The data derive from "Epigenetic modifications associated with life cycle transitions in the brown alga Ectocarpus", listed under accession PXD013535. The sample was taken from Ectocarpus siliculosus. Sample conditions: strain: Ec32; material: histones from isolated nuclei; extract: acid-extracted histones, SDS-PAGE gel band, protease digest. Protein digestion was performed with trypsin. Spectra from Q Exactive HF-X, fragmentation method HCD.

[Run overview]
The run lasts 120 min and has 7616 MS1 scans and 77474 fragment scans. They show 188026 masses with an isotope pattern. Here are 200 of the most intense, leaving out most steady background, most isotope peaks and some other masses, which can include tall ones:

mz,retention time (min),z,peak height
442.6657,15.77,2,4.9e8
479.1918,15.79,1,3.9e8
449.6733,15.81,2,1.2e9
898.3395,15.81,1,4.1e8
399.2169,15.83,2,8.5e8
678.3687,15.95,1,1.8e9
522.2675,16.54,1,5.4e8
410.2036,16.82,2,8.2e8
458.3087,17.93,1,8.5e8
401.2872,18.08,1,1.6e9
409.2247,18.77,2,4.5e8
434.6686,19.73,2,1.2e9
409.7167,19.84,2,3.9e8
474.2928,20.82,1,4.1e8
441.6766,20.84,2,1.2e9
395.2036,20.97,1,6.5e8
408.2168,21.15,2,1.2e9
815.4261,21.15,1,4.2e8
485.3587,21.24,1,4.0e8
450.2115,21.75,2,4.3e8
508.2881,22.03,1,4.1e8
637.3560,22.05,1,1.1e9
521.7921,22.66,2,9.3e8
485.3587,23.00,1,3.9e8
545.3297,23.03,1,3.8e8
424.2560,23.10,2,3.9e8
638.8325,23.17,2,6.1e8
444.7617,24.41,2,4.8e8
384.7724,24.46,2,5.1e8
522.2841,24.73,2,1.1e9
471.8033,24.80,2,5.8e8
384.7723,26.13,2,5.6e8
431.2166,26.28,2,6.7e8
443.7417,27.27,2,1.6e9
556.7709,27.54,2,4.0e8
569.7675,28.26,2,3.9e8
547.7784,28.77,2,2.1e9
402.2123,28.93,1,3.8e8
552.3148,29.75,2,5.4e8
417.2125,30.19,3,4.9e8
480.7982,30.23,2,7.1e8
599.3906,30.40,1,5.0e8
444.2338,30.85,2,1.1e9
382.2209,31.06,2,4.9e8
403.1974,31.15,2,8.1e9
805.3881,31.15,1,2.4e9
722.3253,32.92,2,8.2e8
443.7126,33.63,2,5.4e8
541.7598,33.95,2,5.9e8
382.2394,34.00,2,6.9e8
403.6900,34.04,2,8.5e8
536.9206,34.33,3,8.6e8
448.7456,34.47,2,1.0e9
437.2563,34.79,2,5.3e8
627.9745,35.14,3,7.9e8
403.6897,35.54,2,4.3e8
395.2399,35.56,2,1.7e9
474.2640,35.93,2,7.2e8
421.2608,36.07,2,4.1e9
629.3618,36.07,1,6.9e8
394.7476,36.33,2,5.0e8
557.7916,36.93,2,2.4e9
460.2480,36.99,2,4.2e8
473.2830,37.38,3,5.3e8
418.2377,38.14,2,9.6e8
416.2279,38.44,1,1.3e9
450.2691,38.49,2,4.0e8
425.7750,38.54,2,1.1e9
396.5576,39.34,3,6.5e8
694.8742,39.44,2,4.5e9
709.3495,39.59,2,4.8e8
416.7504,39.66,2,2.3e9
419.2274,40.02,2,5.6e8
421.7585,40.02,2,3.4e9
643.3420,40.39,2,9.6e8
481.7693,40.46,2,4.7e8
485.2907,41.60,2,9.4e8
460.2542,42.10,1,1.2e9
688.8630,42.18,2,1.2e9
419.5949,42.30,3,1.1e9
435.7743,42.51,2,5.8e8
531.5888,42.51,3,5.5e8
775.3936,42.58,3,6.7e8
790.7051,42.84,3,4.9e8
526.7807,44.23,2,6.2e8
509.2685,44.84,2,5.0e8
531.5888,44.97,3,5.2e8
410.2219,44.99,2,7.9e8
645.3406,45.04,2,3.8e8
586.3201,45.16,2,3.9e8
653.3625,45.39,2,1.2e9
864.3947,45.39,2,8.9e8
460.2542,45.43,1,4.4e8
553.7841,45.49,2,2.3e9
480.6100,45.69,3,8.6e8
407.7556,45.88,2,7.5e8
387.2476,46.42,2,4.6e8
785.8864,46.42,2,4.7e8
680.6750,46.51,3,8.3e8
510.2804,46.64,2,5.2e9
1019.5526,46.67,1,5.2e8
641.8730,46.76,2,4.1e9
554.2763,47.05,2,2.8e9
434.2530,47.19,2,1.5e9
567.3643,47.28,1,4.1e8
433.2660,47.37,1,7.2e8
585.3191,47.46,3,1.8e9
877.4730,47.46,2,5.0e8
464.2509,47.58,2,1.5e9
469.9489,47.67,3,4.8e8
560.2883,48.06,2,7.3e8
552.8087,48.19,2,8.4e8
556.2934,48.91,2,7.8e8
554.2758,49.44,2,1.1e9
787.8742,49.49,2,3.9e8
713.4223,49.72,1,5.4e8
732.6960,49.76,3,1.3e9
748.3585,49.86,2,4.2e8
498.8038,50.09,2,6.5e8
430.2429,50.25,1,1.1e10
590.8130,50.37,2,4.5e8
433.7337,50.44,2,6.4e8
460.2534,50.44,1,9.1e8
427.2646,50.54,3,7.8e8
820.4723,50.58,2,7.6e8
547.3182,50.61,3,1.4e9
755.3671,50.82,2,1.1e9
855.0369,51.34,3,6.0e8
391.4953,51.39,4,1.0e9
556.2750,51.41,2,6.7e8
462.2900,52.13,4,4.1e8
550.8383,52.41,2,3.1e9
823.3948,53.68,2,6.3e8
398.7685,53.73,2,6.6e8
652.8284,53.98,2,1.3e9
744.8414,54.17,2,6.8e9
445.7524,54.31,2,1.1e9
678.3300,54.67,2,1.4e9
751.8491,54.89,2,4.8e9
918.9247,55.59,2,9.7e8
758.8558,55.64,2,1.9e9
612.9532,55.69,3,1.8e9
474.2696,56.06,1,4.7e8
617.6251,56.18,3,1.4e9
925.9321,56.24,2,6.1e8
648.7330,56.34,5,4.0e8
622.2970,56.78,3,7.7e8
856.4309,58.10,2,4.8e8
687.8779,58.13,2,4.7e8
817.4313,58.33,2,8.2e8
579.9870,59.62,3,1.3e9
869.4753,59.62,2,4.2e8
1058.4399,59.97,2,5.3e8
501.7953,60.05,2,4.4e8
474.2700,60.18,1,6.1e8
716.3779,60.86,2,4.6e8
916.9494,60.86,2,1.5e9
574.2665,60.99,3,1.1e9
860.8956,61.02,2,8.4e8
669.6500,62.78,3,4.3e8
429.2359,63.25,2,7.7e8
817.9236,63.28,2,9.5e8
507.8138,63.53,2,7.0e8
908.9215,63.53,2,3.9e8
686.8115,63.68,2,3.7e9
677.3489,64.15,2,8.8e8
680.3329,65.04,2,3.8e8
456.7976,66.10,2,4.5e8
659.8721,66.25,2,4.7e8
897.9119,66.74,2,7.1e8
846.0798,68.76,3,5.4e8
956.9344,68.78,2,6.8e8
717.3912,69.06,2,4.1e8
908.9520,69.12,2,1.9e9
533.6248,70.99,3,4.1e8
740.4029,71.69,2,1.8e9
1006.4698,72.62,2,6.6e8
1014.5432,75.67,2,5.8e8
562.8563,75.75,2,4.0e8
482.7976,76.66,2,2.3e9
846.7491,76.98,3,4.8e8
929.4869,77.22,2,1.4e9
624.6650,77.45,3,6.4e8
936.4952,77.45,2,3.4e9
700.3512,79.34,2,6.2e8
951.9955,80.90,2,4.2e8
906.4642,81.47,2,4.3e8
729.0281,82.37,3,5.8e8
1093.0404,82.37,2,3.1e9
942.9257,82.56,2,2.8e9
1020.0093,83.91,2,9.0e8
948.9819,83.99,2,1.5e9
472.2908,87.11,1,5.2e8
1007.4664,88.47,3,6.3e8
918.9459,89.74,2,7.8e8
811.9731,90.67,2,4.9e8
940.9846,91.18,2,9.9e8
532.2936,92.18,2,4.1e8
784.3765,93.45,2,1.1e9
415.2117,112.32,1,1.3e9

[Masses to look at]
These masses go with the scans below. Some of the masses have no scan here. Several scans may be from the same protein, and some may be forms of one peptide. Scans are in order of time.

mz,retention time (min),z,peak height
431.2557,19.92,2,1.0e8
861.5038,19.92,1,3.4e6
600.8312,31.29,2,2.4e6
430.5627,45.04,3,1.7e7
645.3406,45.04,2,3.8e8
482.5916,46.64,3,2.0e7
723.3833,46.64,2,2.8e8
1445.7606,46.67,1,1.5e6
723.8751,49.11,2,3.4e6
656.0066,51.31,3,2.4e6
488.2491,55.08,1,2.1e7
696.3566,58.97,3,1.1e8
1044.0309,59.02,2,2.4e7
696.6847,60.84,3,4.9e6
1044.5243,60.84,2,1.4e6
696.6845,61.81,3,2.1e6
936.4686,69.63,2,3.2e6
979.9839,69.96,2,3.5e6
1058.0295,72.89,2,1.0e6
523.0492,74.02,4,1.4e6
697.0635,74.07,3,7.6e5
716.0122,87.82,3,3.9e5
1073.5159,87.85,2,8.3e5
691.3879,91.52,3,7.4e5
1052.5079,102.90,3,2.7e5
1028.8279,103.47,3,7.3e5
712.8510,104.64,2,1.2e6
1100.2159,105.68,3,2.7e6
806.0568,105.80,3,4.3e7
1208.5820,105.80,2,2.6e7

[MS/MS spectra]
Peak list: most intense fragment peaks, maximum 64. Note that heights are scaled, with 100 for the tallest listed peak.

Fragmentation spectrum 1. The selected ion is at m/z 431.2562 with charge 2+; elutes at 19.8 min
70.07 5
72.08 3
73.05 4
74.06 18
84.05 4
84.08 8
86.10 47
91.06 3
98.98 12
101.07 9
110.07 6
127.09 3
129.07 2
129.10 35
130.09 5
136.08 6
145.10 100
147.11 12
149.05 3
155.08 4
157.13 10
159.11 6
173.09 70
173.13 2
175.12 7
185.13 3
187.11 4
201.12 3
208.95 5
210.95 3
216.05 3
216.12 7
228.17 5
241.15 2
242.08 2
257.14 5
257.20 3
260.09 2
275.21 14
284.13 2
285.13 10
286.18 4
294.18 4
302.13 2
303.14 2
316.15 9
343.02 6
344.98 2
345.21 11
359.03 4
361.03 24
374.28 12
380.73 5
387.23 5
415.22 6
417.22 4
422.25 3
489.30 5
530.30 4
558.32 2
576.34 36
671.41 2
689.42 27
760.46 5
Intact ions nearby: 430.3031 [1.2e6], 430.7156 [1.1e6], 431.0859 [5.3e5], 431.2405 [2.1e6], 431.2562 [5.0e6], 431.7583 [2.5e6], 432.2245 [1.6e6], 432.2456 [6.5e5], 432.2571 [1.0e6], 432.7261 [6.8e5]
Sequence: TAISDVKK
Confidence: 0.99
Peak assignments: y1 147.11, y2 275.21, y3 374.28, y4 489.30, y5 576.34, y6 689.42, y6²⁺ 345.21, y7 760.46, y7²⁺ 380.73, b2 173.09, b3 286.18, y1-H2O 129.10, y1-NH3 130.09, y2-H2O 257.20, y5-H2O 558.32, y6-H2O 671.41, b2-H2O 155.08, a1 74.06, a2 145.10, parent-H2O²⁺ 422.25, int(AI-CO) 157.13, int(IS-CO) 173.13, int(AI) 185.13, int(IS) 201.12, int(VK) 228.17, int(SDV-H2O) 284.13, int(SDV) 302.13, int(ISD) 316.15, int(ISDV) 415.22, V immonium 72.08, K-NH3 immonium 84.08, L/I immonium 86.10

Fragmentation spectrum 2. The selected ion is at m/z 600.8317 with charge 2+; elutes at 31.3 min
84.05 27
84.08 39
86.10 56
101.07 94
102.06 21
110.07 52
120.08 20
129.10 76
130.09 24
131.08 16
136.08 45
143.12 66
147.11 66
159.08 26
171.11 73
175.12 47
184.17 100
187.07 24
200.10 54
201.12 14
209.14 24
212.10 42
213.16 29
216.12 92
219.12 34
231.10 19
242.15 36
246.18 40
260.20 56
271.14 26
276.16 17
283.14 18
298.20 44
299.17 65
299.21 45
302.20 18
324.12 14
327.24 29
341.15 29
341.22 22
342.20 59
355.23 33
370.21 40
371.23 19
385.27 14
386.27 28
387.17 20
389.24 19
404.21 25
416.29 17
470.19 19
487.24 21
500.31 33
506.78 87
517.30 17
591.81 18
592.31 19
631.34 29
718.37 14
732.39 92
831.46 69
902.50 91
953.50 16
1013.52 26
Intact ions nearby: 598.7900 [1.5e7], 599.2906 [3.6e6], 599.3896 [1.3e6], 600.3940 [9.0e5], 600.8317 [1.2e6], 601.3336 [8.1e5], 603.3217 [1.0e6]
Sequence: VAQAVTNLQEK
Confidence: 0.99
Peak assignments: y1 147.11, y2 276.16, y3 404.21, y4 517.30, y5 631.34, y6 732.39, y7 831.46, y8 902.50, b2 171.11, b3 299.17, b4 370.21, y1-H2O 129.10, y1-NH3 130.09, y9-H2O²⁺ 506.78, a2 143.12, int(AQA) 271.14, E-H2O immonium 84.05, K-NH3 immonium 84.08, L/I immonium 86.10, Q immonium 101.07, E immonium 102.06

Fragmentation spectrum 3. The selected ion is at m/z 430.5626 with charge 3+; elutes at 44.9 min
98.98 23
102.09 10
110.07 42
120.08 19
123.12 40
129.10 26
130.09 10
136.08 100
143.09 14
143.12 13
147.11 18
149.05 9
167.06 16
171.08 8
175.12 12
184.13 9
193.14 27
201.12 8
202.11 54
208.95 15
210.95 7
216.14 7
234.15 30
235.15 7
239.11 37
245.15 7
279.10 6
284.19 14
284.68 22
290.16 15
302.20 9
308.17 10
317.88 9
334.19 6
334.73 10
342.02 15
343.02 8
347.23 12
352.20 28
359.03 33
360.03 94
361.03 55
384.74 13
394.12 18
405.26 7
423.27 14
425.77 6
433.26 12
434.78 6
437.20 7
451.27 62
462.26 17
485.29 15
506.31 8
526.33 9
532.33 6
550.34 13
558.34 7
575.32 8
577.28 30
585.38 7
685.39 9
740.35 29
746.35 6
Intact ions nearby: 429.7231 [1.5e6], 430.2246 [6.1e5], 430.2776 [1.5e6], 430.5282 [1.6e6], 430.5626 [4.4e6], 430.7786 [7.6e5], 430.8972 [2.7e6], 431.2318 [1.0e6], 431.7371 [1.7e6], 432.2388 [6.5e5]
Sequence: HTLVVYDDLSK
Confidence: 0.99
Peak assignments: y1 147.11, y2 234.15, y3 347.23, y4 462.26, y5 577.28, y6 740.35, b2 239.11, b3 352.20, b4 451.27, b5 550.34, y1-H2O 129.10, y1-NH3 130.09, y2-H2O 216.14, b3-H2O 334.19, b4-H2O 433.26, b5-H2O 532.33, a4 423.27, int(YDD) 394.12, H immonium 110.07, Y immonium 136.08

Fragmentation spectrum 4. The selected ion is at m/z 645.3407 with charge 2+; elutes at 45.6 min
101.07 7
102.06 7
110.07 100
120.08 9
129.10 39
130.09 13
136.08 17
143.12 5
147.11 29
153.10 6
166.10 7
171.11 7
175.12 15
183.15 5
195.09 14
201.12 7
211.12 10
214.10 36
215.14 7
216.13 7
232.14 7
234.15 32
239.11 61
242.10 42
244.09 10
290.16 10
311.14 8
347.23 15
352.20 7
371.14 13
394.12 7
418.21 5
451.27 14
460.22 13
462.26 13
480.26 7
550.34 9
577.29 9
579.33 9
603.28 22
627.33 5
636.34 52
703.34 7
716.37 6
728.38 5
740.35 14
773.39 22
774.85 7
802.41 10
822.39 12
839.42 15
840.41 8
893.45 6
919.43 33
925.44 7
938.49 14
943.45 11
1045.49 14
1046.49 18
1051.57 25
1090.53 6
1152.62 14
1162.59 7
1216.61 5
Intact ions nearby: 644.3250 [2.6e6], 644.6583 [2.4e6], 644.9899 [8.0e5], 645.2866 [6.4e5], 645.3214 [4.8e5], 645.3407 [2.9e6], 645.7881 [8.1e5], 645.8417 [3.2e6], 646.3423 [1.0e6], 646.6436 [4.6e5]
Same neutral mass as scan 3, in a different charge state. The peaks in common include scan 3's b4, b5, y1, y2, y3, y4, y5 and y6.
Sequence: HTLVVYDDLSK
Confidence: 0.99
Peak assignments: y1 147.11, y2 234.15, y3 347.23, y4 462.26, y5 577.29, y6 740.35, y7 839.42, y8 938.49, y9 1051.57, y10 1152.62, b2 239.11, b3 352.20, b4 451.27, b5 550.34, b8 943.45, y1-H2O 129.10, y1-NH3 130.09, y2-H2O 216.13, y7-NH3 822.39, b8-H2O 925.44, a2 211.12, parent-H2O²⁺ 636.34, int(LS) 201.12, int(TL) 215.14, H immonium 110.07, Y immonium 136.08

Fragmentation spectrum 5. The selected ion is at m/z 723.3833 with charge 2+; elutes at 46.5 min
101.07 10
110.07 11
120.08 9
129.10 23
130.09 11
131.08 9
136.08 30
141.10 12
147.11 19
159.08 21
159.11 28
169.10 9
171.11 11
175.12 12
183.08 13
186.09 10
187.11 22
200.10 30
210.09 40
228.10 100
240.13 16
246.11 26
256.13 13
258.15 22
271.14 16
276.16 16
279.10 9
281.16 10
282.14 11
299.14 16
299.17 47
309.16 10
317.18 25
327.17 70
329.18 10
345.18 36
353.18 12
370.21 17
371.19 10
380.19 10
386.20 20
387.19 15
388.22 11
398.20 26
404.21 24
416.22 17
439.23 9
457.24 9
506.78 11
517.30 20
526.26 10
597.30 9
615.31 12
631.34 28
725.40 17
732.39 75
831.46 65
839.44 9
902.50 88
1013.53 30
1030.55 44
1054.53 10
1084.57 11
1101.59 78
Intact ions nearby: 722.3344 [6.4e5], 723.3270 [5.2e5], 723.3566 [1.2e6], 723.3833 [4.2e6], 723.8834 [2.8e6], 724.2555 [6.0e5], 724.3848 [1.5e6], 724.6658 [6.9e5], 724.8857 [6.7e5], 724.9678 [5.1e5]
Against scan 2, the neutral mass is about 245.10 Da heavier. Shared peaks include that scan's y1, y2, y3, y4, y5, y6, y7 and y8. Moved by the same mass: that scan's b2 to 416.22 (b5 here), b4 to 615.31 (b7 here).
Sequence: ASSVAQAVTNLQEK
Confidence: 0.99
Peak assignments: y1 147.11, y2 276.16, y3 404.21, y4 517.30, y5 631.34, y6 732.39, y7 831.46, y8 902.50, y9 1030.55, y10 1101.59, b2 159.08, b3 246.11, b4 345.18, b5 416.22, b7 615.31, y1-H2O 129.10, y1-NH3 130.09, y2-H2O 258.15, y3-H2O 386.20, y3-NH3 387.19, y9-NH3 1013.53, y9-H2O²⁺ 506.78, y10-NH3 1084.57, b3-H2O 228.10, b4-H2O 327.17, b5-H2O 398.20, b6-H2O 526.26, b7-H2O 597.30, a2 131.08, a4 317.18, a5 388.22, int(SV-CO) 159.11, int(SV-H2O) 169.10, int(VA) 171.11, int(SV) 187.11, int(AQ) 200.10, int(AQA) 271.14, int(VAQ) 299.17, int(TNL) 329.18, int(LQE-H2O) 353.18, int(VAQA) 370.21, int(LQE) 371.19, int(TNLQ) 457.24, Q immonium 101.07

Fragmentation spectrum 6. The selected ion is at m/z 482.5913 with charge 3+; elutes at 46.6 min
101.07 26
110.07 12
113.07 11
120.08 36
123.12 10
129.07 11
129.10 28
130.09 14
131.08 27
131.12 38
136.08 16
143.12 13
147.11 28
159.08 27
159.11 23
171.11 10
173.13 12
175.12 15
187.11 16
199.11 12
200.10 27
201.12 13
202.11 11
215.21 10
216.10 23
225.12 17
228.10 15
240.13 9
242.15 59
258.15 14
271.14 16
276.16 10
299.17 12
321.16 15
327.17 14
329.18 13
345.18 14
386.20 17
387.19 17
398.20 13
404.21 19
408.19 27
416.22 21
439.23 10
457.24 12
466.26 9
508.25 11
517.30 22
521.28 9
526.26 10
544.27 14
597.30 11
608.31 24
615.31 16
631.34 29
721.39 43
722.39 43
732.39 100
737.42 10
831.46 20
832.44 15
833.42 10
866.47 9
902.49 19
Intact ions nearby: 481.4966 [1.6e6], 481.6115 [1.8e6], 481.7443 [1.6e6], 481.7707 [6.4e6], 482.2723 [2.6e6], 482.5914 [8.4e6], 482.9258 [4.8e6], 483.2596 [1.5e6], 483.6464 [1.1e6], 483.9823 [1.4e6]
The same neutral mass as scan 5, in a different charge state and at about the same time. Shared peaks include scan 5's y1, y2, y3, y4, y5, y6, y7 and y8.
Sequence: ASSVAQAVTNLQEK
Confidence: 0.99
Peak assignments: y1 147.11, y2 276.16, y3 404.21, y4 517.30, y5 631.34, y6 732.39, y7 831.46, y8 902.49, b2 159.08, b4 345.18, b5 416.22, b6 544.27, b7 615.31, y1-H2O 129.10, y1-NH3 130.09, y2-H2O 258.15, y3-H2O 386.20, y3-NH3 387.19, b3-H2O 228.10, b4-H2O 327.17, b5-H2O 398.20, b6-H2O 526.26, b7-H2O 597.30, a2 131.08, int(AQA) 271.14, int(VAQ) 299.17, int(TNL) 329.18, int(TNLQ) 457.24, Q immonium 101.07

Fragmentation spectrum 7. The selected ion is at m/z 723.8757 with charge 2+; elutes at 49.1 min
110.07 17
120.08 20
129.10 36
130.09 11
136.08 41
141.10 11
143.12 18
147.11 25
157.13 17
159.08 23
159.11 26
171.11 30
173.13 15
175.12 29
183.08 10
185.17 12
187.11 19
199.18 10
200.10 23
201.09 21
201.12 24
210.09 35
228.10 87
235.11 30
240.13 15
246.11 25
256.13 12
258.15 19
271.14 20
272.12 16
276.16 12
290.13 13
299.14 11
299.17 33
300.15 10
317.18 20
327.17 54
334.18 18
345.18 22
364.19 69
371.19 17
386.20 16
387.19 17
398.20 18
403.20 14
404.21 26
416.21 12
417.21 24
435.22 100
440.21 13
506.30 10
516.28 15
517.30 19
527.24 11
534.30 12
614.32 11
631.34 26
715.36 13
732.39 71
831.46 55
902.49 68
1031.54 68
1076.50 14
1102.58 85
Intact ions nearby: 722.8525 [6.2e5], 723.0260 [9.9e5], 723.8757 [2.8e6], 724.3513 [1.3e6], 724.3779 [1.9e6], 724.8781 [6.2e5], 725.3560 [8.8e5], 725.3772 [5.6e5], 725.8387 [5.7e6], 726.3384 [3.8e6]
Compared with scan 6, the neutral mass is about 0.98 Da heavier. Shared peaks include that scan's y1, y2, y3, y4, y5, y6, y7 and y8.
Sequence: ASSVAQ[+0.9840]AVTNLQEK
Confidence: 0.99
Peak assignments: y1 147.11, y2 276.16, y3 404.21, y4 517.30, y5 631.34, y6 732.39, y7 831.46, y8 902.49, y9 1031.54, y10 1102.58, b2 159.08, b3 246.11, b4 345.18, b5 416.21, b8 715.36, y1-H2O 129.10, y1-NH3 130.09, y2-H2O 258.15, y3-H2O 386.20, y3-NH3 387.19, b3-H2O 228.10, b4-H2O 327.17, b5-H2O 398.20, b6-H2O 527.24, a4 317.18, int(VA-CO) 143.12, int(SV-CO) 159.11, int(VA) 171.11, int(VT-CO) 173.13, int(SV) 187.11, int(AQ[+0.9840]) 201.09, int(VT) 201.12, int(AQ[+0.9840]A) 272.12, int(VAQ[+0.9840]) 300.15

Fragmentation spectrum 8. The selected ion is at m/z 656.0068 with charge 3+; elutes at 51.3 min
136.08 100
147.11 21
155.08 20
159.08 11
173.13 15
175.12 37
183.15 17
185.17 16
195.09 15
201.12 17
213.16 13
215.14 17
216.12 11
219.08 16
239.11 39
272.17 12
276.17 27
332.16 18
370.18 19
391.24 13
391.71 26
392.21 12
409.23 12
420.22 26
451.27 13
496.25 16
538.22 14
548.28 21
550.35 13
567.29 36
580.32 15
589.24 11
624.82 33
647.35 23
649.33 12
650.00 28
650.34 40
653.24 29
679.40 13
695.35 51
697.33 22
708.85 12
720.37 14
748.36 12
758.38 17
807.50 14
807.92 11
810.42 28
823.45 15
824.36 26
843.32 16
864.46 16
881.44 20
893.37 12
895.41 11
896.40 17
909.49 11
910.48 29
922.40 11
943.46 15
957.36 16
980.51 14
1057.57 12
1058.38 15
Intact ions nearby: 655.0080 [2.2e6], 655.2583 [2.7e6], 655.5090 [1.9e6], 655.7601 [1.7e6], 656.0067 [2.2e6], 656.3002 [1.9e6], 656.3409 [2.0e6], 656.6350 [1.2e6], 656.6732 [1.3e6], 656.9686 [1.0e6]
Relative to scan 4, this peptide measures about 676.33 Da heavier. Shared peaks include scan 4's b2, b4 and b8. Shifted by that mass: scan 4's y1 to 823.45 (y7 here), y2 to 910.48 (y8 here).
Sequence: HTLVVYDDLSKQASAYR
Confidence: 0.99
Peak assignments: y1 175.12, y4 496.25, y5 567.29, y6 695.35, y7 823.45, y8 910.48, y12²⁺ 708.85, y13²⁺ 758.38, y14²⁺ 807.92, y15²⁺ 864.46, b2 239.11, b4 451.27, b8 943.46, b7-H2O 810.42, parent-H2O³⁺ 650.00, parent-NH3³⁺ 650.34, int(AS) 159.08, int(LS-CO) 173.13, int(LV-CO) 185.17, int(LS) 201.12, int(LV) 213.16, int(TL) 215.14, Y immonium 136.08

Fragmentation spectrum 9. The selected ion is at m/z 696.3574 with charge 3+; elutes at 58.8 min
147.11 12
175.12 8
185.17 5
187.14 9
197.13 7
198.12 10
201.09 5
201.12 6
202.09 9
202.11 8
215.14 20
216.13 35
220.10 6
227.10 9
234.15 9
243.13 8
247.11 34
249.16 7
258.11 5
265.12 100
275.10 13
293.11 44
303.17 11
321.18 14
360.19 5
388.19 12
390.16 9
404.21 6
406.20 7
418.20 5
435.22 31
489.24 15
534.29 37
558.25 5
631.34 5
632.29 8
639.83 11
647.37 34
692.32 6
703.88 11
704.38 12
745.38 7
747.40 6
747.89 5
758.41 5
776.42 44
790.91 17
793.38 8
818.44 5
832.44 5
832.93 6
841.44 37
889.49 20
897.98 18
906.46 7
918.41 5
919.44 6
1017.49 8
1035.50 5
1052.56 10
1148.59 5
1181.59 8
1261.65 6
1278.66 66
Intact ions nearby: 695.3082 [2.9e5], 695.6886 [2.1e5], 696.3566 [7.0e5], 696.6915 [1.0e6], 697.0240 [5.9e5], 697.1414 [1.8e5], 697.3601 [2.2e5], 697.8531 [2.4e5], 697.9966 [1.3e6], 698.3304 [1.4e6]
Sequence: EYLTSSKPEYLEIVNSSK
Confidence: 0.99
Peak assignments: y1 147.11, y2 234.15, y3 321.18, y4 435.22, y5 534.29, y6 647.37, y7 776.42, y8 889.49, y9 1052.56, y11 1278.66, y11²⁺ 639.83, y12²⁺ 703.88, y13²⁺ 747.40, y14²⁺ 790.91, y15²⁺ 841.44, y16²⁺ 897.98, b2 293.11, b3 406.20, b8 906.46, b9 1035.50, y2-H2O 216.13, y3-H2O 303.17, y4-NH3 418.20, y15-NH3²⁺ 832.93, b2-H2O 275.10, b3-H2O 388.19, b4-H2O 489.24, b9-H2O 1017.49, a2 265.12, int(LT-CO) 187.14, int(LT-H2O) 197.13, int(LT) 215.14, int(PE) 227.10, int(LE) 243.13, int(PEY) 390.16, int(TSSK) 404.21, int(PEYLEI) 745.38, y12²⁺ isotope 704.38

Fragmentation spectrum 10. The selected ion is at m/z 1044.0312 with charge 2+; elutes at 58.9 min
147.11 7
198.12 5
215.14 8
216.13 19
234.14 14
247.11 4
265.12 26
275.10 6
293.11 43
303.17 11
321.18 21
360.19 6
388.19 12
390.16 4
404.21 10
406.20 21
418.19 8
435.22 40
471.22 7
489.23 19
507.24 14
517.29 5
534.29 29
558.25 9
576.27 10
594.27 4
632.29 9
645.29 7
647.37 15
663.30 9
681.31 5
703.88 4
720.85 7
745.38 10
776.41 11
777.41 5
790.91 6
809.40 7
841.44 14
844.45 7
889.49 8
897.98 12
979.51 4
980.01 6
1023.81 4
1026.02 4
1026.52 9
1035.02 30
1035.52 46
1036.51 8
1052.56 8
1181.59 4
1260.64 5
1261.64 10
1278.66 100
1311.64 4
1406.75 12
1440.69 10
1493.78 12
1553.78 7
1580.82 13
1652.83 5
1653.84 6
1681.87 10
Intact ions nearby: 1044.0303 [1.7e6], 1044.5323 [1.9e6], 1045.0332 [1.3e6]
The same neutral mass as scan 9, at another charge and at about the same time. The peaks in common include that scan's y7, y8, y9, y11, y12²⁺, y14²⁺, y15²⁺ and y16²⁺.
Sequence: EYLTSSKPEYLEIVNSSK
Confidence: 0.99
Peak assignments: y1 147.11, y2 234.14, y3 321.18, y4 435.22, y5 534.29, y6 647.37, y7 776.41, y8 889.49, y9 1052.56, y11 1278.66, y12 1406.75, y12²⁺ 703.88, y13 1493.78, y14 1580.82, y14²⁺ 790.91, y15 1681.87, y15²⁺ 841.44, y16²⁺ 897.98, y17²⁺ 979.51, b2 293.11, b3 406.20, b4 507.24, b5 594.27, b6 681.31, b7 809.40, b11 1311.64, b12 1440.69, b12²⁺ 720.85, b13 1553.78, b14 1652.83, y2-H2O 216.13, y3-H2O 303.17, y4-NH3 418.19, y11-H2O 1260.64, y11-NH3 1261.64, b2-H2O 275.10, b3-H2O 388.19, b4-H2O 489.23, b5-H2O 576.27, b6-H2O 663.30, a2 265.12, parent-H2O²⁺ 1035.02, parent-NH3²⁺ 1035.52, int(LT) 215.14, int(PEY) 390.16, int(TSSK) 404.21, int(PEYLE) 632.29, int(PEYLEI) 745.38, y17²⁺ isotope 980.01, b14 isotope 1653.84

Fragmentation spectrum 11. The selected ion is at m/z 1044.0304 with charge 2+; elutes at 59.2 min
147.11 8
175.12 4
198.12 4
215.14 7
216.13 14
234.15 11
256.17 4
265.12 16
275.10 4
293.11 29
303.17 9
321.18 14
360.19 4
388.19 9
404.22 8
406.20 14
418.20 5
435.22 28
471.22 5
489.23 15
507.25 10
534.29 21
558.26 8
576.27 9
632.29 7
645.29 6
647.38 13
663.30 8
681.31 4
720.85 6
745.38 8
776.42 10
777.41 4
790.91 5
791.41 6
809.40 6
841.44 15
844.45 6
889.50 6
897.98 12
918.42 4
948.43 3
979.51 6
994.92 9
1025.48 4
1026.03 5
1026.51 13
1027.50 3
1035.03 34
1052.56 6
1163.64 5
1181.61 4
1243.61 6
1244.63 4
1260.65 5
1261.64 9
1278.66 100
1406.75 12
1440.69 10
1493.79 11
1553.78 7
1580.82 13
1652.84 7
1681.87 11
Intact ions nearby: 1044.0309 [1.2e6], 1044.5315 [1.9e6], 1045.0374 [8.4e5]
Same precursor as scan 10 and at about the same time. The peaks in common include scan 10's y12, y13, y14, y14²⁺, y15, y15²⁺, y16²⁺ and y17²⁺.
Sequence: EYLTSSKPEYLEIVNSSK
Confidence: 0.99
Peak assignments: y1 147.11, y2 234.15, y3 321.18, y4 435.22, y5 534.29, y6 647.38, y7 776.42, y8 889.50, y9 1052.56, y10 1181.61, y11 1278.66, y12 1406.75, y13 1493.79, y14 1580.82, y14²⁺ 790.91, y15 1681.87, y15²⁺ 841.44, y16²⁺ 897.98, y17²⁺ 979.51, b2 293.11, b3 406.20, b4 507.25, b6 681.31, b7 809.40, b12 1440.69, b12²⁺ 720.85, b13 1553.78, b14 1652.84, y2-H2O 216.13, y3-H2O 303.17, y4-NH3 418.20, y11-H2O 1260.65, y11-NH3 1261.64, b2-H2O 275.10, b3-H2O 388.19, b4-H2O 489.23, b5-H2O 576.27, b6-H2O 663.30, a2 265.12, parent-H2O²⁺ 1035.03, int(TSSK) 404.22, int(PEYLE) 632.29, int(PEYLEI) 745.38

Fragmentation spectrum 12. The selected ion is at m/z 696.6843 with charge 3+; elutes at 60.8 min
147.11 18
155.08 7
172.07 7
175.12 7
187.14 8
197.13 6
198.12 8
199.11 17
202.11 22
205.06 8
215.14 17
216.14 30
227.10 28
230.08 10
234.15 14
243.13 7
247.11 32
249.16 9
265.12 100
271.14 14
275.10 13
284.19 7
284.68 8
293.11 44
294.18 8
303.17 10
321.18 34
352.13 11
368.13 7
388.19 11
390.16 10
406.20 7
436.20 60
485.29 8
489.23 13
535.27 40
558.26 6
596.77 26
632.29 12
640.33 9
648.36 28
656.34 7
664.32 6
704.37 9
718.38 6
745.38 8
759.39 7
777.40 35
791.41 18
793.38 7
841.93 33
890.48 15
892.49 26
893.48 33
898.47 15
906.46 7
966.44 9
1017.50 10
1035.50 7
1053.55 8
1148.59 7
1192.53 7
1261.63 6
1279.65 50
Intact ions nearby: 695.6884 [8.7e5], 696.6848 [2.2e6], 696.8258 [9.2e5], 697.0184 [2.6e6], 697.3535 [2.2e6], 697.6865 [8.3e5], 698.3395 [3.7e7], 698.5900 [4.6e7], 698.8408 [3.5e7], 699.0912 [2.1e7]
Compared with scan 9, this peptide measures about 0.98 Da heavier. Shared peaks include scan 9's b2, b3, b8, b9, y1, y2 and y3. Moved by the same mass: that scan's y4 to 436.20, y5 to 535.27, y6 to 648.36, y7 to 777.40, y8 to 890.48.
Sequence: EYLTSSKPEYLEIVN[+0.9840]SSK
Confidence: 0.99
Peak assignments: y1 147.11, y2 234.15, y3 321.18, y4 436.20, y5 535.27, y6 648.36, y7 777.40, y8 890.48, y9 1053.55, y11 1279.65, y11²⁺ 640.33, y12²⁺ 704.37, y14²⁺ 791.41, y15²⁺ 841.93, y16²⁺ 898.47, b2 293.11, b3 406.20, b8 906.46, b9 1035.50, y2-H2O 216.14, y3-H2O 303.17, y7-H2O 759.39, y11-H2O 1261.63, b2-H2O 275.10, b3-H2O 388.19, b9-H2O 1017.50, a2 265.12, int(LT-CO) 187.14, int(LT-H2O) 197.13, int(PE-CO) 199.11, int(LT) 215.14, int(PE) 227.10, int(LE) 243.13, int(PEY) 390.16, int(PEYLE) 632.29, int(PEYLEI) 745.38

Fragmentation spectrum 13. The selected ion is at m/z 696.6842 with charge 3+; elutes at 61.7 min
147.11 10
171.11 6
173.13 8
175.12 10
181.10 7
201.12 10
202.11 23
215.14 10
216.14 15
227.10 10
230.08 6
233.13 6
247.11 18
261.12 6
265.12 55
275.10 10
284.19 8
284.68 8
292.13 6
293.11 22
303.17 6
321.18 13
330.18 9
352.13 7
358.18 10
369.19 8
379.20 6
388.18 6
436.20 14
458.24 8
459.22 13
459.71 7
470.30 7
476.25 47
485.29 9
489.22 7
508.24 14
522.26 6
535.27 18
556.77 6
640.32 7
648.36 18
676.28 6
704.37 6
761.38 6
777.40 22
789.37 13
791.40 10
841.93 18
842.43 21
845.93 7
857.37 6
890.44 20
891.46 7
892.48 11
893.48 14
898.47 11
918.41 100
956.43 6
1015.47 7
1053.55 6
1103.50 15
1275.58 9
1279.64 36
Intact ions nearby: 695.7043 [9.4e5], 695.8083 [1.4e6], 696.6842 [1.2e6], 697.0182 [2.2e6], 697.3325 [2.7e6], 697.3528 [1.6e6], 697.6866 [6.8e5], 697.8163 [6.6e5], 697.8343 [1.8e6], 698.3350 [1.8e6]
The same precursor as scan 12. Recurring here: that scan's y7, y9, y11, y11²⁺, y12²⁺, y14²⁺, y15²⁺ and y16²⁺.
Sequence: EYLTSSKPEYLEIVN[+0.9840]SSK
Confidence: 0.99
Peak assignments: y1 147.11, y3 321.18, y4 436.20, y5 535.27, y6 648.36, y7 777.40, y9 1053.55, y11 1279.64, y11²⁺ 640.32, y12²⁺ 704.37, y14²⁺ 791.40, y15²⁺ 841.93, y16²⁺ 898.47, b2 293.11, y2-H2O 216.14, y3-H2O 303.17, b2-H2O 275.10, b3-H2O 388.18, a2 265.12, y15²⁺ isotope 842.43

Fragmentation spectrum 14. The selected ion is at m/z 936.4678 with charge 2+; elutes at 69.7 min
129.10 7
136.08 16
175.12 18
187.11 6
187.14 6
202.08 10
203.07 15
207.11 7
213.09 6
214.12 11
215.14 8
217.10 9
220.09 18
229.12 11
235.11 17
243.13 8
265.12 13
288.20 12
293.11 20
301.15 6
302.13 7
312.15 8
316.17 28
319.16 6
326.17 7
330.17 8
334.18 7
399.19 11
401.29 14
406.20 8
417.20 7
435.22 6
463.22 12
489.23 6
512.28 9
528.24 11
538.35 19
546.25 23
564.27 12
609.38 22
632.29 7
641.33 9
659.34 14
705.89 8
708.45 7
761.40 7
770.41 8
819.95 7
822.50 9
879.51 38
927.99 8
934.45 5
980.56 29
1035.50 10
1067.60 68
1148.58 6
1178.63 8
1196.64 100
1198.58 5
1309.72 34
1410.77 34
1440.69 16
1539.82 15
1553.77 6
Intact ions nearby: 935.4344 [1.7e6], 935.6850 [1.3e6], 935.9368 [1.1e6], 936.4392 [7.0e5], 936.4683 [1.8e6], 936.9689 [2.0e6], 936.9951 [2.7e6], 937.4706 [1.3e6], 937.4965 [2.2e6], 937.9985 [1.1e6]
Against scan 11, this peptide measures about 215.13 Da lighter. Recurring here: scan 11's b2, b3, b12 and b13. Moved by the same mass: scan 11's y4 to 220.09 (y2 here), y5 to 319.16 (y3 here).
Sequence: EYLTSSKPEYLEIVNS
Confidence: 0.90
Peak assignments: y2 220.09, y3 319.16, b2 293.11, b3 406.20, b9 1035.50, b12 1440.69, b13 1553.77, y2-H2O 202.08, y2-NH3 203.07, y3-H2O 301.15, y3-NH3 302.13, b4-H2O 489.23, a2 265.12, Y immonium 136.08

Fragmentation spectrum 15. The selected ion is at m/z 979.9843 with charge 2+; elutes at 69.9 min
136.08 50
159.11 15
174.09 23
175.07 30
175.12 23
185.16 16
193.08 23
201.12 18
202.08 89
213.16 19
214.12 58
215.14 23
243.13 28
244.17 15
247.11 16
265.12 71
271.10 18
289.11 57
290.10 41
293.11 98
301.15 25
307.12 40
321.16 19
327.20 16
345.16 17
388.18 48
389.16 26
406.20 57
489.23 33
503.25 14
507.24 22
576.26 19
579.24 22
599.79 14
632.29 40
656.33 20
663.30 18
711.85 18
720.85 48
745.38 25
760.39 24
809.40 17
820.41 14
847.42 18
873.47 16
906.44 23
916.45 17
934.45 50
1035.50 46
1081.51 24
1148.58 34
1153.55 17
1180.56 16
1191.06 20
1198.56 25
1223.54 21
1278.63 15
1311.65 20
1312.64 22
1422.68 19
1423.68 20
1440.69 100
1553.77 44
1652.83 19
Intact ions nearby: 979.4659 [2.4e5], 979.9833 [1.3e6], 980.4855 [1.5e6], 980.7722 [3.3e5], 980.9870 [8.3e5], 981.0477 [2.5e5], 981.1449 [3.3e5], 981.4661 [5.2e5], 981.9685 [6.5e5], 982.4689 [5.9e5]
Against scan 14, this peptide measures about 87.03 Da heavier. Shared peaks include scan 14's b2, b3, b9, b12 and b13. Moved by the same mass: that scan's y2 to 307.12 (y3 here).
Sequence: EYLTSSKPEYLEIVNSS
Confidence: 0.99
Peak assignments: y2 193.08, y3 307.12, b2 293.11, b3 406.20, b4 507.24, b7 809.40, b8 906.44, b9 1035.50, b10 1198.56, b10²⁺ 599.79, b11 1311.65, b11²⁺ 656.33, b12 1440.69, b12²⁺ 720.85, b13 1553.77, b14 1652.83, y2-H2O 175.07, y3-H2O 289.11, y3-NH3 290.10, y4-NH3 389.16, b3-H2O 388.18, b4-H2O 489.23, b5-H2O 576.26, b6-H2O 663.30, b10-H2O 1180.56, b12-H2O 1422.68, b12-H2O²⁺ 711.85, a2 265.12, int(NS-CO) 174.09, int(IV-CO) 185.16, int(NS) 202.08, int(IV) 213.16, int(VN) 214.12, int(LT) 215.14, int(LE) 243.13, int(VNS) 301.15, int(IVN) 327.20, int(PEYL) 503.25, int(PEYLE) 632.29, int(PEYLEI) 745.38, Y immonium 136.08, b12-H2O isotope 1423.68

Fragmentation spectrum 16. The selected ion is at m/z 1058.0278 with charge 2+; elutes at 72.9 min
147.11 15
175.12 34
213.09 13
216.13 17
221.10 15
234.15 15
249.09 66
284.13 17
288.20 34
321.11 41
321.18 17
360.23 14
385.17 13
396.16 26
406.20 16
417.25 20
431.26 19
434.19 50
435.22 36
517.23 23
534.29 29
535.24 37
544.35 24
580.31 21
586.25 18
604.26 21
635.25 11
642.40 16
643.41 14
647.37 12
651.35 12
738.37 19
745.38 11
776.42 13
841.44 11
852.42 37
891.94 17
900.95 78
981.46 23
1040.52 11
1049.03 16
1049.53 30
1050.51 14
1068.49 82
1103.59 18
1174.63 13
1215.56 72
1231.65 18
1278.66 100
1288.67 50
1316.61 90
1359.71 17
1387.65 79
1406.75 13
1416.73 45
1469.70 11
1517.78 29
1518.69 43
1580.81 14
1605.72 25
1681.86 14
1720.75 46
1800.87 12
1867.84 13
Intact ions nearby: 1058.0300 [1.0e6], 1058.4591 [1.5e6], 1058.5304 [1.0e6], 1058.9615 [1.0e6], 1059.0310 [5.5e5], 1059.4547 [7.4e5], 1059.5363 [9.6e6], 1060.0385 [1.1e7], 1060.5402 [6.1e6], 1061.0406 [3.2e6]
Against scan 9, this peptide measures about 27.99 Da heavier. Shared peaks include that scan's y2, y3, y4, y5, y6, y7, y11 and y15²⁺. Moved by the same mass: scan 9's b2 to 321.11, b3 to 434.19.
Sequence: [+27.9949]-EYLTSSKPEYLEIVNSSK
Confidence: 0.90
Peak assignments: y1 147.11, y2 234.15, y3 321.18, y4 435.22, y5 534.29, y6 647.37, y7 776.42, y11 1278.66, y12 1406.75, y14 1580.81, y15 1681.86, y15²⁺ 841.44, b2 321.11, b3 434.19, b4 535.24, y2-H2O 216.13, b4-H2O 517.23, b5-H2O 604.26, a3 406.20, parent-H2O²⁺ 1049.03, parent-NH3²⁺ 1049.53, int(PEYLEI) 745.38

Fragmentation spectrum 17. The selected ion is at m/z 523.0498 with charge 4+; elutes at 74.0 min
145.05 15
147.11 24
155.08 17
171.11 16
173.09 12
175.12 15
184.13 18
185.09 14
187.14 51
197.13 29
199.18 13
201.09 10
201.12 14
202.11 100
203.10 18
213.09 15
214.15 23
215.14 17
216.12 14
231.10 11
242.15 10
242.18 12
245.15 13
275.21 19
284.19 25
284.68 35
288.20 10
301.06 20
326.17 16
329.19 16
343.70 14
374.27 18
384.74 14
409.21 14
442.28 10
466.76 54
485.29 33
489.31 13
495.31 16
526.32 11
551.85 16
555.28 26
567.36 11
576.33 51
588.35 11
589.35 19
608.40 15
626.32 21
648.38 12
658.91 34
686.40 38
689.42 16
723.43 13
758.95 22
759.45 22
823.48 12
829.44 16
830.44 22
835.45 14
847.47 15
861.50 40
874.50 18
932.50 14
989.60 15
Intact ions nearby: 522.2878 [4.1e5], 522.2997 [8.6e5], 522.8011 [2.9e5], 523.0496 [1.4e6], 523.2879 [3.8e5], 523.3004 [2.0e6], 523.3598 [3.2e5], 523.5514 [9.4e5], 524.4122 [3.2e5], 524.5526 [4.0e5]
Relative to scan 1, the neutral mass is about 1227.67 Da heavier. Recurring here: scan 1's y1, y2, y3, y4, y5 and y6.
Sequence: QLTTEAETILKTAISDVKK
Confidence: 0.99
Peak assignments: y1 147.11, y2 275.21, y3 374.27, y4 489.31, y5 576.33, y6 689.42, y8 861.50, y9 989.60, y9²⁺ 495.31, y10²⁺ 551.85, y11²⁺ 608.40, y12²⁺ 658.91, y13²⁺ 723.43, y14²⁺ 758.95, y15²⁺ 823.48, b2 242.15, b3-NH3 326.17, b5-H2O 555.28, b6-H2O 626.32, a2 214.15, y14²⁺ isotope 759.45

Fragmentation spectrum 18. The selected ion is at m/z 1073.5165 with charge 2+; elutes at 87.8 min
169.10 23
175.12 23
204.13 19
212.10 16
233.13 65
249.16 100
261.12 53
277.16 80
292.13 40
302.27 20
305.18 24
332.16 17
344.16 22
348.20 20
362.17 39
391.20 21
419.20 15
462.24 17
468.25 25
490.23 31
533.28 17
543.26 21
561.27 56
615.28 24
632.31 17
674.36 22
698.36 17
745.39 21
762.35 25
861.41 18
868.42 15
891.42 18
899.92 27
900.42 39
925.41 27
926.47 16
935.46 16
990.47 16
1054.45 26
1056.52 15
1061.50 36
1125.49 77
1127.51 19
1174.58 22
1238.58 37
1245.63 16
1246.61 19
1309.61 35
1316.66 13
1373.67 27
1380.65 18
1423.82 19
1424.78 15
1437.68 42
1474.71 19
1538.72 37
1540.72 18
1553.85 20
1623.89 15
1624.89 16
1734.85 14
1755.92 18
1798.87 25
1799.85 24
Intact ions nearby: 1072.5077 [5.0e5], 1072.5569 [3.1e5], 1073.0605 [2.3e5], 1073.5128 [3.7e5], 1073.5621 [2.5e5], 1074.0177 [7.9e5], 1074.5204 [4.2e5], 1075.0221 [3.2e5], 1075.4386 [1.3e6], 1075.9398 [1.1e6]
Sequence: YIAPYTGAAIAEYFM[+15.9949]YTGK
Confidence: 0.99
Peak assignments: y2 204.13, y3 305.18, y4 468.25, y5 615.28, y6 762.35, y7 925.41, y8 1054.45, y9 1125.49, y10 1238.58, y11 1309.61, y12 1380.65, y13 1437.68, y14 1538.72, y16²⁺ 899.92, b2 277.16, b3 348.20, y6-CH4SO 698.36, y7-CH4SO 861.41, y9-CH4SO 1061.50, y10-CH4SO 1174.58, y12-CH4SO 1316.66, y13-CH4SO 1373.67, a2 249.16, int(AP) 169.10, int(PY-CO) 233.13, int(PY) 261.12, int(APY) 332.16, int(PYT-H2O) 344.16, int(PYT) 362.17, int(PYTG) 419.20, int(PYTGA) 490.23, int(PYTGAA) 561.27

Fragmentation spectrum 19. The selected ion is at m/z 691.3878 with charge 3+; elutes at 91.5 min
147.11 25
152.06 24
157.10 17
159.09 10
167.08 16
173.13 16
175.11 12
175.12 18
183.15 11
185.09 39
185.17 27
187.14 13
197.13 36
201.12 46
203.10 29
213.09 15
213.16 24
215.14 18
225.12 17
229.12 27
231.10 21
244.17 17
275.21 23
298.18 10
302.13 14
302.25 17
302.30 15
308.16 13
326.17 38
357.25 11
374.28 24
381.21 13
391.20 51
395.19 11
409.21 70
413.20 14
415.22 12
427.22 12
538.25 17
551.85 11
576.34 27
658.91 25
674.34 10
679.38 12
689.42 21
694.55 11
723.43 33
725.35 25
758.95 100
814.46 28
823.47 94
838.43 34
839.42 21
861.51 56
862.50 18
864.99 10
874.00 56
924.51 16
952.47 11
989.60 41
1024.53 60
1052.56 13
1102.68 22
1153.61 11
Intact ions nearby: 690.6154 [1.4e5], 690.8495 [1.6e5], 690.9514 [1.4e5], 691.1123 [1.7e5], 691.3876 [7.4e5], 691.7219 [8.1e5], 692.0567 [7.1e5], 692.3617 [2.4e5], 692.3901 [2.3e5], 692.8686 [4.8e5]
Compared with scan 17, the neutral mass is about 17.03 Da lighter. Recurring here: scan 17's y6, y8, y9, y10²⁺, y12²⁺, y13²⁺, y14²⁺ and y15²⁺. Shifted by that mass: scan 17's b2 to 225.12.
Sequence: [-17.0265]-QLTTEAETILKTAISDVKK
Confidence: 0.99
Peak assignments: y1 147.11, y2 275.21, y3 374.28, y5 576.34, y6 689.42, y8 861.51, y9 989.60, y10 1102.68, y10²⁺ 551.85, y12²⁺ 658.91, y13²⁺ 723.43, y14²⁺ 758.95, y15²⁺ 823.47, y16²⁺ 874.00, b2 225.12, b3 326.17, b4 427.22, y3-NH3 357.25, y15-H2O²⁺ 814.46, y16-H2O²⁺ 864.99, b3-H2O 308.16, b4-H2O 409.21, b5-H2O 538.25, a2 197.13, a3 298.18, int(IS-CO) 173.13, int(TT-CO) 175.11, int(TT-H2O) 185.09, int(LT-CO) 187.14, int(IS) 201.12, int(TT) 203.10, int(TE-H2O) 213.09, int(LT) 215.14, int(TE) 231.10, int(TEA) 302.13, int(AETI) 415.22

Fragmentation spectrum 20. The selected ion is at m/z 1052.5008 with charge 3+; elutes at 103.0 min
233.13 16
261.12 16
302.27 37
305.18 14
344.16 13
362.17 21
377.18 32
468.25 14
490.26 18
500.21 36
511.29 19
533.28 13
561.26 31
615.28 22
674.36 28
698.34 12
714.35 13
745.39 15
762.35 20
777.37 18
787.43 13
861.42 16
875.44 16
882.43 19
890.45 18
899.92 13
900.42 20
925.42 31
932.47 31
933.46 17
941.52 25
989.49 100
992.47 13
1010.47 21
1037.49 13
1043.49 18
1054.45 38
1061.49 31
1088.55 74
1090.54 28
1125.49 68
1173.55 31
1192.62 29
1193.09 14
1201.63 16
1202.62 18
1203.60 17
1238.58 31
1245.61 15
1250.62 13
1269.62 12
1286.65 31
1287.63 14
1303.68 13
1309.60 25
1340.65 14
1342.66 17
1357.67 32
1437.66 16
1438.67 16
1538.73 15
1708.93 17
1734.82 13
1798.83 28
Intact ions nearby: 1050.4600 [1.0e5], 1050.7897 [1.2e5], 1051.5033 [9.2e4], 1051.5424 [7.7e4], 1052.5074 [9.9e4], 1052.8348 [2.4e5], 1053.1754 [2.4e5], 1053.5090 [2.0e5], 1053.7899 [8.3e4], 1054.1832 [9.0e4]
Against scan 18, the neutral mass is about 1009.46 Da heavier. The peaks in common include scan 18's y7, y8, y9, y10, y11, y13, y14 and y16²⁺. Moved by the same mass: scan 18's b3 to 1357.67 (b13 here).
Sequence: ANADQPATLQYIAPYTGAAIAEYFM[+15.9949]YTGK
Confidence: 0.90
Peak assignments: y3 305.18, y4 468.25, y5 615.28, y6 762.35, y7 925.42, y8 1054.45, y9 1125.49, y10 1238.58, y11 1309.60, y13 1437.66, y14 1538.73, y16 1798.83, y16²⁺ 899.92, b5 500.21, b9 882.43, b10 1010.47, b11 1173.55, b12 1286.65, b13 1357.67, y7-CH4SO 861.42, y9-CH4SO 1061.49, y11-CH4SO 1245.61, b10-H2O 992.47, b12-NH3 1269.62, b13-NH3 1340.65, int(PYT-H2O) 344.16, int(PYT) 362.17, int(PATLQ) 511.29, int(PYTGAA) 561.26, int(PATLQY) 674.36, y16²⁺ isotope 900.42, y13 isotope 1438.67

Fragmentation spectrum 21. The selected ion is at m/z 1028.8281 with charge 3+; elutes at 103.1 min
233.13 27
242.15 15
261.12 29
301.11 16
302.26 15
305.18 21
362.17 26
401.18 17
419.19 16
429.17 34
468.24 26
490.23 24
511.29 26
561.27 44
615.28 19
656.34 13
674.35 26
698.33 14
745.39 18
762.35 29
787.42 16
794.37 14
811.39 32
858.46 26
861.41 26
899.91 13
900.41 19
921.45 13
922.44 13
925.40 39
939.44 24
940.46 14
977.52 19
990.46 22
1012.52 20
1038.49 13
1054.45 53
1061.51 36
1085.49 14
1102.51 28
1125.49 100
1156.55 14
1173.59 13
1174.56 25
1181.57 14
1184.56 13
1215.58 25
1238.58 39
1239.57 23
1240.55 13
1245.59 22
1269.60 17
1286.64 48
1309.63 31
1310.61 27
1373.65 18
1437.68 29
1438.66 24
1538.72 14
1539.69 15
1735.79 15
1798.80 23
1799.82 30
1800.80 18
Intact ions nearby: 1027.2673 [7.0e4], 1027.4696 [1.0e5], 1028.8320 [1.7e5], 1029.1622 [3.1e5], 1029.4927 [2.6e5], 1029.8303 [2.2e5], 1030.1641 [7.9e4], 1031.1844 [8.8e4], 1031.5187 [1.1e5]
Relative to scan 20, the neutral mass is about 71.02 Da lighter. Recurring here: that scan's y7, y8, y9, y10, y11, y13, y14 and y16²⁺. Shifted by that mass: that scan's b9 to 811.39 (b8 here), b10 to 939.44 (b9 here), b11 to 1102.51 (b10 here), b13 to 1286.64 (b12 here).
Sequence: NADQPATLQYIAPYTGAAIAEYFM[+15.9949]YTGK
Confidence: 0.99
Peak assignments: y3 305.18, y4 468.24, y5 615.28, y6 762.35, y7 925.40, y8 1054.45, y9 1125.49, y10 1238.58, y11 1309.63, y13 1437.68, y14 1538.72, y16²⁺ 899.91, b3 301.11, b4 429.17, b8 811.39, b9 939.44, b10 1102.51, b11 1215.58, b12 1286.64, y7-CH4SO 861.41, y8-CH4SO 990.46, b8-NH3 794.37, b9-H2O 921.45, b9-NH3 922.44, b10-NH3 1085.49, b12-NH3 1269.60, a4 401.18, int(PY-CO) 233.13, int(LQ) 242.15, int(PY) 261.12, int(PYT) 362.17, int(PYTG) 419.19, int(PYTGA) 490.23, int(PATLQ) 511.29, int(PYTGAA) 561.27, int(PATLQY) 674.35, y16²⁺ isotope 900.41

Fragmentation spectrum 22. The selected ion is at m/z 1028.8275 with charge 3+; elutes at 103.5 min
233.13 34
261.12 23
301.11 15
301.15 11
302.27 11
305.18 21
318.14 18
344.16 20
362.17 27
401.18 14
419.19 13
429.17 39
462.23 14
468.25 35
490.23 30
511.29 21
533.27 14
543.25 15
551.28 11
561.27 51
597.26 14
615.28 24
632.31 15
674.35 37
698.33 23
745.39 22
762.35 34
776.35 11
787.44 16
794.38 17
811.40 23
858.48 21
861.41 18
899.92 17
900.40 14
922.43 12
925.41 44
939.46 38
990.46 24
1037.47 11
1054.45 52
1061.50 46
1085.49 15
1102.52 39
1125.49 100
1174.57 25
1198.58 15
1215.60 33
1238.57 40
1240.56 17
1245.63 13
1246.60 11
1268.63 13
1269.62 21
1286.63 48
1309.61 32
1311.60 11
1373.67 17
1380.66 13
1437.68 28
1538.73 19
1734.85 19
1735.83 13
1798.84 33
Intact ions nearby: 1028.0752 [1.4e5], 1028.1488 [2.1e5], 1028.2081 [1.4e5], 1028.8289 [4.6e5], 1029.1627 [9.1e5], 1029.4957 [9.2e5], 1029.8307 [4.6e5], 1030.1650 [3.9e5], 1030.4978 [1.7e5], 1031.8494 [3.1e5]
The same precursor as scan 21 and at about the same time. Shared peaks include that scan's y7, y8, y9, y10, y11, y13, y14 and y16²⁺.
Sequence: NADQPATLQYIAPYTGAAIAEYFM[+15.9949]YTGK
Confidence: 0.99
Peak assignments: y3 305.18, y4 468.25, y5 615.28, y6 762.35, y7 925.41, y8 1054.45, y9 1125.49, y10 1238.57, y11 1309.61, y12 1380.66, y13 1437.68, y14 1538.73, y16 1798.84, y16²⁺ 899.92, b3 301.11, b4 429.17, b6 597.26, b8 811.40, b9 939.46, b10 1102.52, b11 1215.60, b12 1286.63, y7-CH4SO 861.41, y8-CH4SO 990.46, y9-CH4SO 1061.50, y10-CH4SO 1174.57, y16-CH4SO 1734.85, b9-NH3 922.43, b10-NH3 1085.49, b11-NH3 1198.58, b12-H2O 1268.63, b12-NH3 1269.62, a4 401.18, int(PY-CO) 233.13, int(PY) 261.12, int(TGAA) 301.15, int(PYT-H2O) 344.16, int(PYT) 362.17, int(PYTG) 419.19, int(PYTGA) 490.23, int(PATLQ) 511.29, int(PYTGAA) 561.27, int(PATLQY) 674.35

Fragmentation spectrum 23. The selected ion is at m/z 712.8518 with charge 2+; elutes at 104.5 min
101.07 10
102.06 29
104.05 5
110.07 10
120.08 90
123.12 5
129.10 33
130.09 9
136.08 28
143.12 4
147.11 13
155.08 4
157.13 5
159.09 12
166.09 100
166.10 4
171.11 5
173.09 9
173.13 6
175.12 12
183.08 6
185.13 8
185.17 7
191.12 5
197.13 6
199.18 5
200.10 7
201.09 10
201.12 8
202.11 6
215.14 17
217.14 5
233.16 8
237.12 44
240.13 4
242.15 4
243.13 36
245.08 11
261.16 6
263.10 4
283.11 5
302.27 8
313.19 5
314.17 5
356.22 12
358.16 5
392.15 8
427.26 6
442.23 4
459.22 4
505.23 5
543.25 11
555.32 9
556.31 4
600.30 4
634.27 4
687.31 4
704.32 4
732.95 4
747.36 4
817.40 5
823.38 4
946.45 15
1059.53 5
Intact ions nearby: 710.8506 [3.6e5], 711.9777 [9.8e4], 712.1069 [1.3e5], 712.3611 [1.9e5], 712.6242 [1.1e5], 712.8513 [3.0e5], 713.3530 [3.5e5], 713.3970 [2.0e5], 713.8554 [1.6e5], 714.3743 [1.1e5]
Sequence: LELAQFDELEAF
Confidence: 0.99
Peak assignments: y1 166.09, y2 237.12, b2 243.13, b3 356.22, b4 427.26, b5 555.32, b7 817.40, b8 946.45, b9 1059.53, a2 215.14, int(LA-CO) 157.13, int(EA-CO) 173.09, int(EA-H2O) 183.08, int(LA) 185.13, int(AQ) 200.10, int(EA) 201.09, int(DE) 245.08, int(FD) 263.10, int(LAQ) 313.19, int(ELA) 314.17, int(DEL) 358.16, int(FDE) 392.15, int(ELAQ) 442.23, int(FDEL) 505.23, Q immonium 101.07, E immonium 102.06, F immonium 120.08

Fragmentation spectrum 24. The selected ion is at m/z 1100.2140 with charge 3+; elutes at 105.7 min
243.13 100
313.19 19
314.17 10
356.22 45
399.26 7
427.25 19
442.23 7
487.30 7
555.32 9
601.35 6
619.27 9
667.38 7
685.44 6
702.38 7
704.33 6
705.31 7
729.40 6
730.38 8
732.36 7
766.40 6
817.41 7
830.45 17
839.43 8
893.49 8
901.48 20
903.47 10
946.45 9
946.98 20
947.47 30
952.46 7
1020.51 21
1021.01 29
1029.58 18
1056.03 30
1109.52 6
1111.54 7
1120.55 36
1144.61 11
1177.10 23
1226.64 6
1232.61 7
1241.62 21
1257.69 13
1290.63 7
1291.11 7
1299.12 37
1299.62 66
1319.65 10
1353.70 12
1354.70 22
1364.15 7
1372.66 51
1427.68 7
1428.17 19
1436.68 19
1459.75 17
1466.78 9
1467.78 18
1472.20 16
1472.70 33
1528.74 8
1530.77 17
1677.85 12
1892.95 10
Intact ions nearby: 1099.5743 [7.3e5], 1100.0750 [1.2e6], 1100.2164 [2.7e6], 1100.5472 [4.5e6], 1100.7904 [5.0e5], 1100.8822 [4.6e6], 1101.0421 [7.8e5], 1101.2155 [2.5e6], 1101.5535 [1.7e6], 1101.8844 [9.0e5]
Against scan 23, this peptide measures about 1873.93 Da heavier. The peaks in common include that scan's b2, b3, b4, b5, b7 and b8.
Sequence: LELAQFDELEAFSQFASDLDKATQNQLAR
Confidence: 0.99
Peak assignments: y4 487.30, y5 601.35, y6 729.40, y7 830.45, y8 901.48, y9 1029.58, y10 1144.61, y11 1257.69, y13 1459.75, y13²⁺ 730.38, y14 1530.77, y15 1677.85, y15²⁺ 839.43, y17 1892.95, y17²⁺ 946.98, y18²⁺ 1020.51, y19²⁺ 1056.03, y20²⁺ 1120.55, y21²⁺ 1177.10, y22²⁺ 1241.62, y23²⁺ 1299.12, y24²⁺ 1372.66, y25²⁺ 1436.68, y26²⁺ 1472.20, y27²⁺ 1528.74, b2 243.13, b3 356.22, b4 427.25, b5 555.32, b6 702.38, b7 817.41, b8 946.45, y12-H2O 1354.70, y20-H2O²⁺ 1111.54, y22-H2O²⁺ 1232.61, y23-NH3²⁺ 1290.63, y24-NH3²⁺ 1364.15, y25-H2O²⁺ 1427.68, y25-NH3²⁺ 1428.17, a4 399.26, int(LAQ) 313.19, int(ELAQ) 442.23, y17²⁺ isotope 947.47, y18²⁺ isotope 1021.01, y23²⁺ isotope 1299.62, y26²⁺ isotope 1472.70
Probably mixed in: ADVADFILGAISDKDFPYLK, 2+, precursor 1099.57. Ions: b6 619.27, y5 667.38, b7 732.36, y12 1353.70

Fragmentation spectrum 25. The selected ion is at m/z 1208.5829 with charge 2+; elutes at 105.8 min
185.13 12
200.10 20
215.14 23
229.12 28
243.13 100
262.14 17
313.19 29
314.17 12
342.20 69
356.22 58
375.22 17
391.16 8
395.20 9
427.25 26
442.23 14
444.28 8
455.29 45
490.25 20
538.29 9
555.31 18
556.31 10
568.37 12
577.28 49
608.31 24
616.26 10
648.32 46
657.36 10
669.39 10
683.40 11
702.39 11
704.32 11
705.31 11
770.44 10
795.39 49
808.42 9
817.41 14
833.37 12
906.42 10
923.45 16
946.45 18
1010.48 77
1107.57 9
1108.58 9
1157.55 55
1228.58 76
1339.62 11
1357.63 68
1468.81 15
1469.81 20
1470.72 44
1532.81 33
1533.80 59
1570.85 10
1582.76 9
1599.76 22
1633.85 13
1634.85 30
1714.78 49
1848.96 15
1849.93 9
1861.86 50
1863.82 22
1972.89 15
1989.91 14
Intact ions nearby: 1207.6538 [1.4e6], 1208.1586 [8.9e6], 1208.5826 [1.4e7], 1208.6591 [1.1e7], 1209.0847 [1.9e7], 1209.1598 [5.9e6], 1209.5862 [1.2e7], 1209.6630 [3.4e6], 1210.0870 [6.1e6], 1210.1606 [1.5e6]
Relative to scan 24, the neutral mass is about 882.47 Da lighter. Shared peaks include scan 24's b2, b3, b4, b5, b6, b7 and b8. Moved by the same mass: that scan's y10 to 262.14 (y2 here), y11 to 375.22 (y3 here), y13 to 577.28 (y5 here), y15 to 795.39 (y7 here), y17 to 1010.48 (y9 here).
Sequence: LELAQFDELEAFSQFASDLDK
Confidence: 0.99
Peak assignments: y2 262.14, y3 375.22, y4 490.25, y5 577.28, y6 648.32, y7 795.39, y8 923.45, y9 1010.48, y10 1157.55, y11 1228.58, y12 1357.63, y13 1470.72, y14 1599.76, y15 1714.78, y16 1861.86, y17 1989.91, b2 243.13, b3 356.22, b4 427.25, b5 555.31, b6 702.39, b7 817.41, b8 946.45, y8-NH3 906.42, y12-H2O 1339.62, y17-NH3 1972.89, b5-NH3 538.29, a2 215.14, int(LA) 185.13, int(AQ) 200.10, int(LAQ) 313.19, int(QFD) 391.16, int(ELAQ) 442.23
Probably mixed in: DLLLLDVTPLSQGIETVGGVM[+15.9949]TK, 2+, precursor 1208.16. Ions: b2 229.12, b3 342.20, y3 395.20, b4 455.29, b5 568.37, y6 608.31, b6 683.40, y8 808.42, y11 1107.57, y15 1532.81, y16 1633.85

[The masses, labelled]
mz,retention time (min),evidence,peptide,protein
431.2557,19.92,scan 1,TAISDVKK,atpA
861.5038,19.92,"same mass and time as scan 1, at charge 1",TAISDVKK,atpA
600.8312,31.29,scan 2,VAQAVTNLQEK,atpA
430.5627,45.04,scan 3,HTLVVYDDLSK,atpA
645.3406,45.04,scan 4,HTLVVYDDLSK,atpA
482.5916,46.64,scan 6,ASSVAQAVTNLQEK,atpA
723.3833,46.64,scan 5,ASSVAQAVTNLQEK,atpA
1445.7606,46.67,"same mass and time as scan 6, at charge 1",ASSVAQAVTNLQEK,atpA
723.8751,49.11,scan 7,ASSVAQ[+0.9840]AVTNLQEK,atpA
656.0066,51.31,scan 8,HTLVVYDDLSKQASAYR,atpA
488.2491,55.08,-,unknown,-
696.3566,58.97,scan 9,EYLTSSKPEYLEIVNSSK,atpA
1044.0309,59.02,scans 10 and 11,EYLTSSKPEYLEIVNSSK,atpA
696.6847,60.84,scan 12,EYLTSSKPEYLEIVN[+0.9840]SSK,atpA
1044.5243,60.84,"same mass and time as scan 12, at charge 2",EYLTSSKPEYLEIVN[+0.9840]SSK,atpA
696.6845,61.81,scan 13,EYLTSSKPEYLEIVN[+0.9840]SSK,atpA
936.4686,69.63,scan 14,EYLTSSKPEYLEIVNS,atpA
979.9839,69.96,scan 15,EYLTSSKPEYLEIVNSS,atpA
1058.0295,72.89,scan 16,[+27.9949]-EYLTSSKPEYLEIVNSSK,atpA
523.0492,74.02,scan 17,QLTTEAETILKTAISDVKK,atpA
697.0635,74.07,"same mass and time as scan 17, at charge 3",QLTTEAETILKTAISDVKK,atpA
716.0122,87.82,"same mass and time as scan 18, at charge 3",YIAPYTGAAIAEYFM[+15.9949]YTGK,atpA
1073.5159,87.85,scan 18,YIAPYTGAAIAEYFM[+15.9949]YTGK,atpA
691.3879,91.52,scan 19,[-17.0265]-QLTTEAETILKTAISDVKK,atpA
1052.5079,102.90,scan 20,ANADQPATLQYIAPYTGAAIAEYFM[+15.9949]YTGK,atpA
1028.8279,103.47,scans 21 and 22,NADQPATLQYIAPYTGAAIAEYFM[+15.9949]YTGK,atpA
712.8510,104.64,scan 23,LELAQFDELEAF,atpA
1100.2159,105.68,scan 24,LELAQFDELEAFSQFASDLDKATQNQLAR,atpA
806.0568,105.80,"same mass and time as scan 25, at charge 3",LELAQFDELEAFSQFASDLDK,atpA
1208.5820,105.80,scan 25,LELAQFDELEAFSQFASDLDK,atpA

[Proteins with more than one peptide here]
- Scans 1, 2, 3, 4, 5, 6, 7, 8, 9, 10, 11, 12, 13, 14, 15, 16, 17, 18, 19, 20, 21, 22, 23, 24 and 25: 15 peptides of ATP synthase subunit alpha, chloroplastic (atpA, D1J797). These scans cover residues 201-214, 225-270, 383-411 and 461-497 of its 501 residues.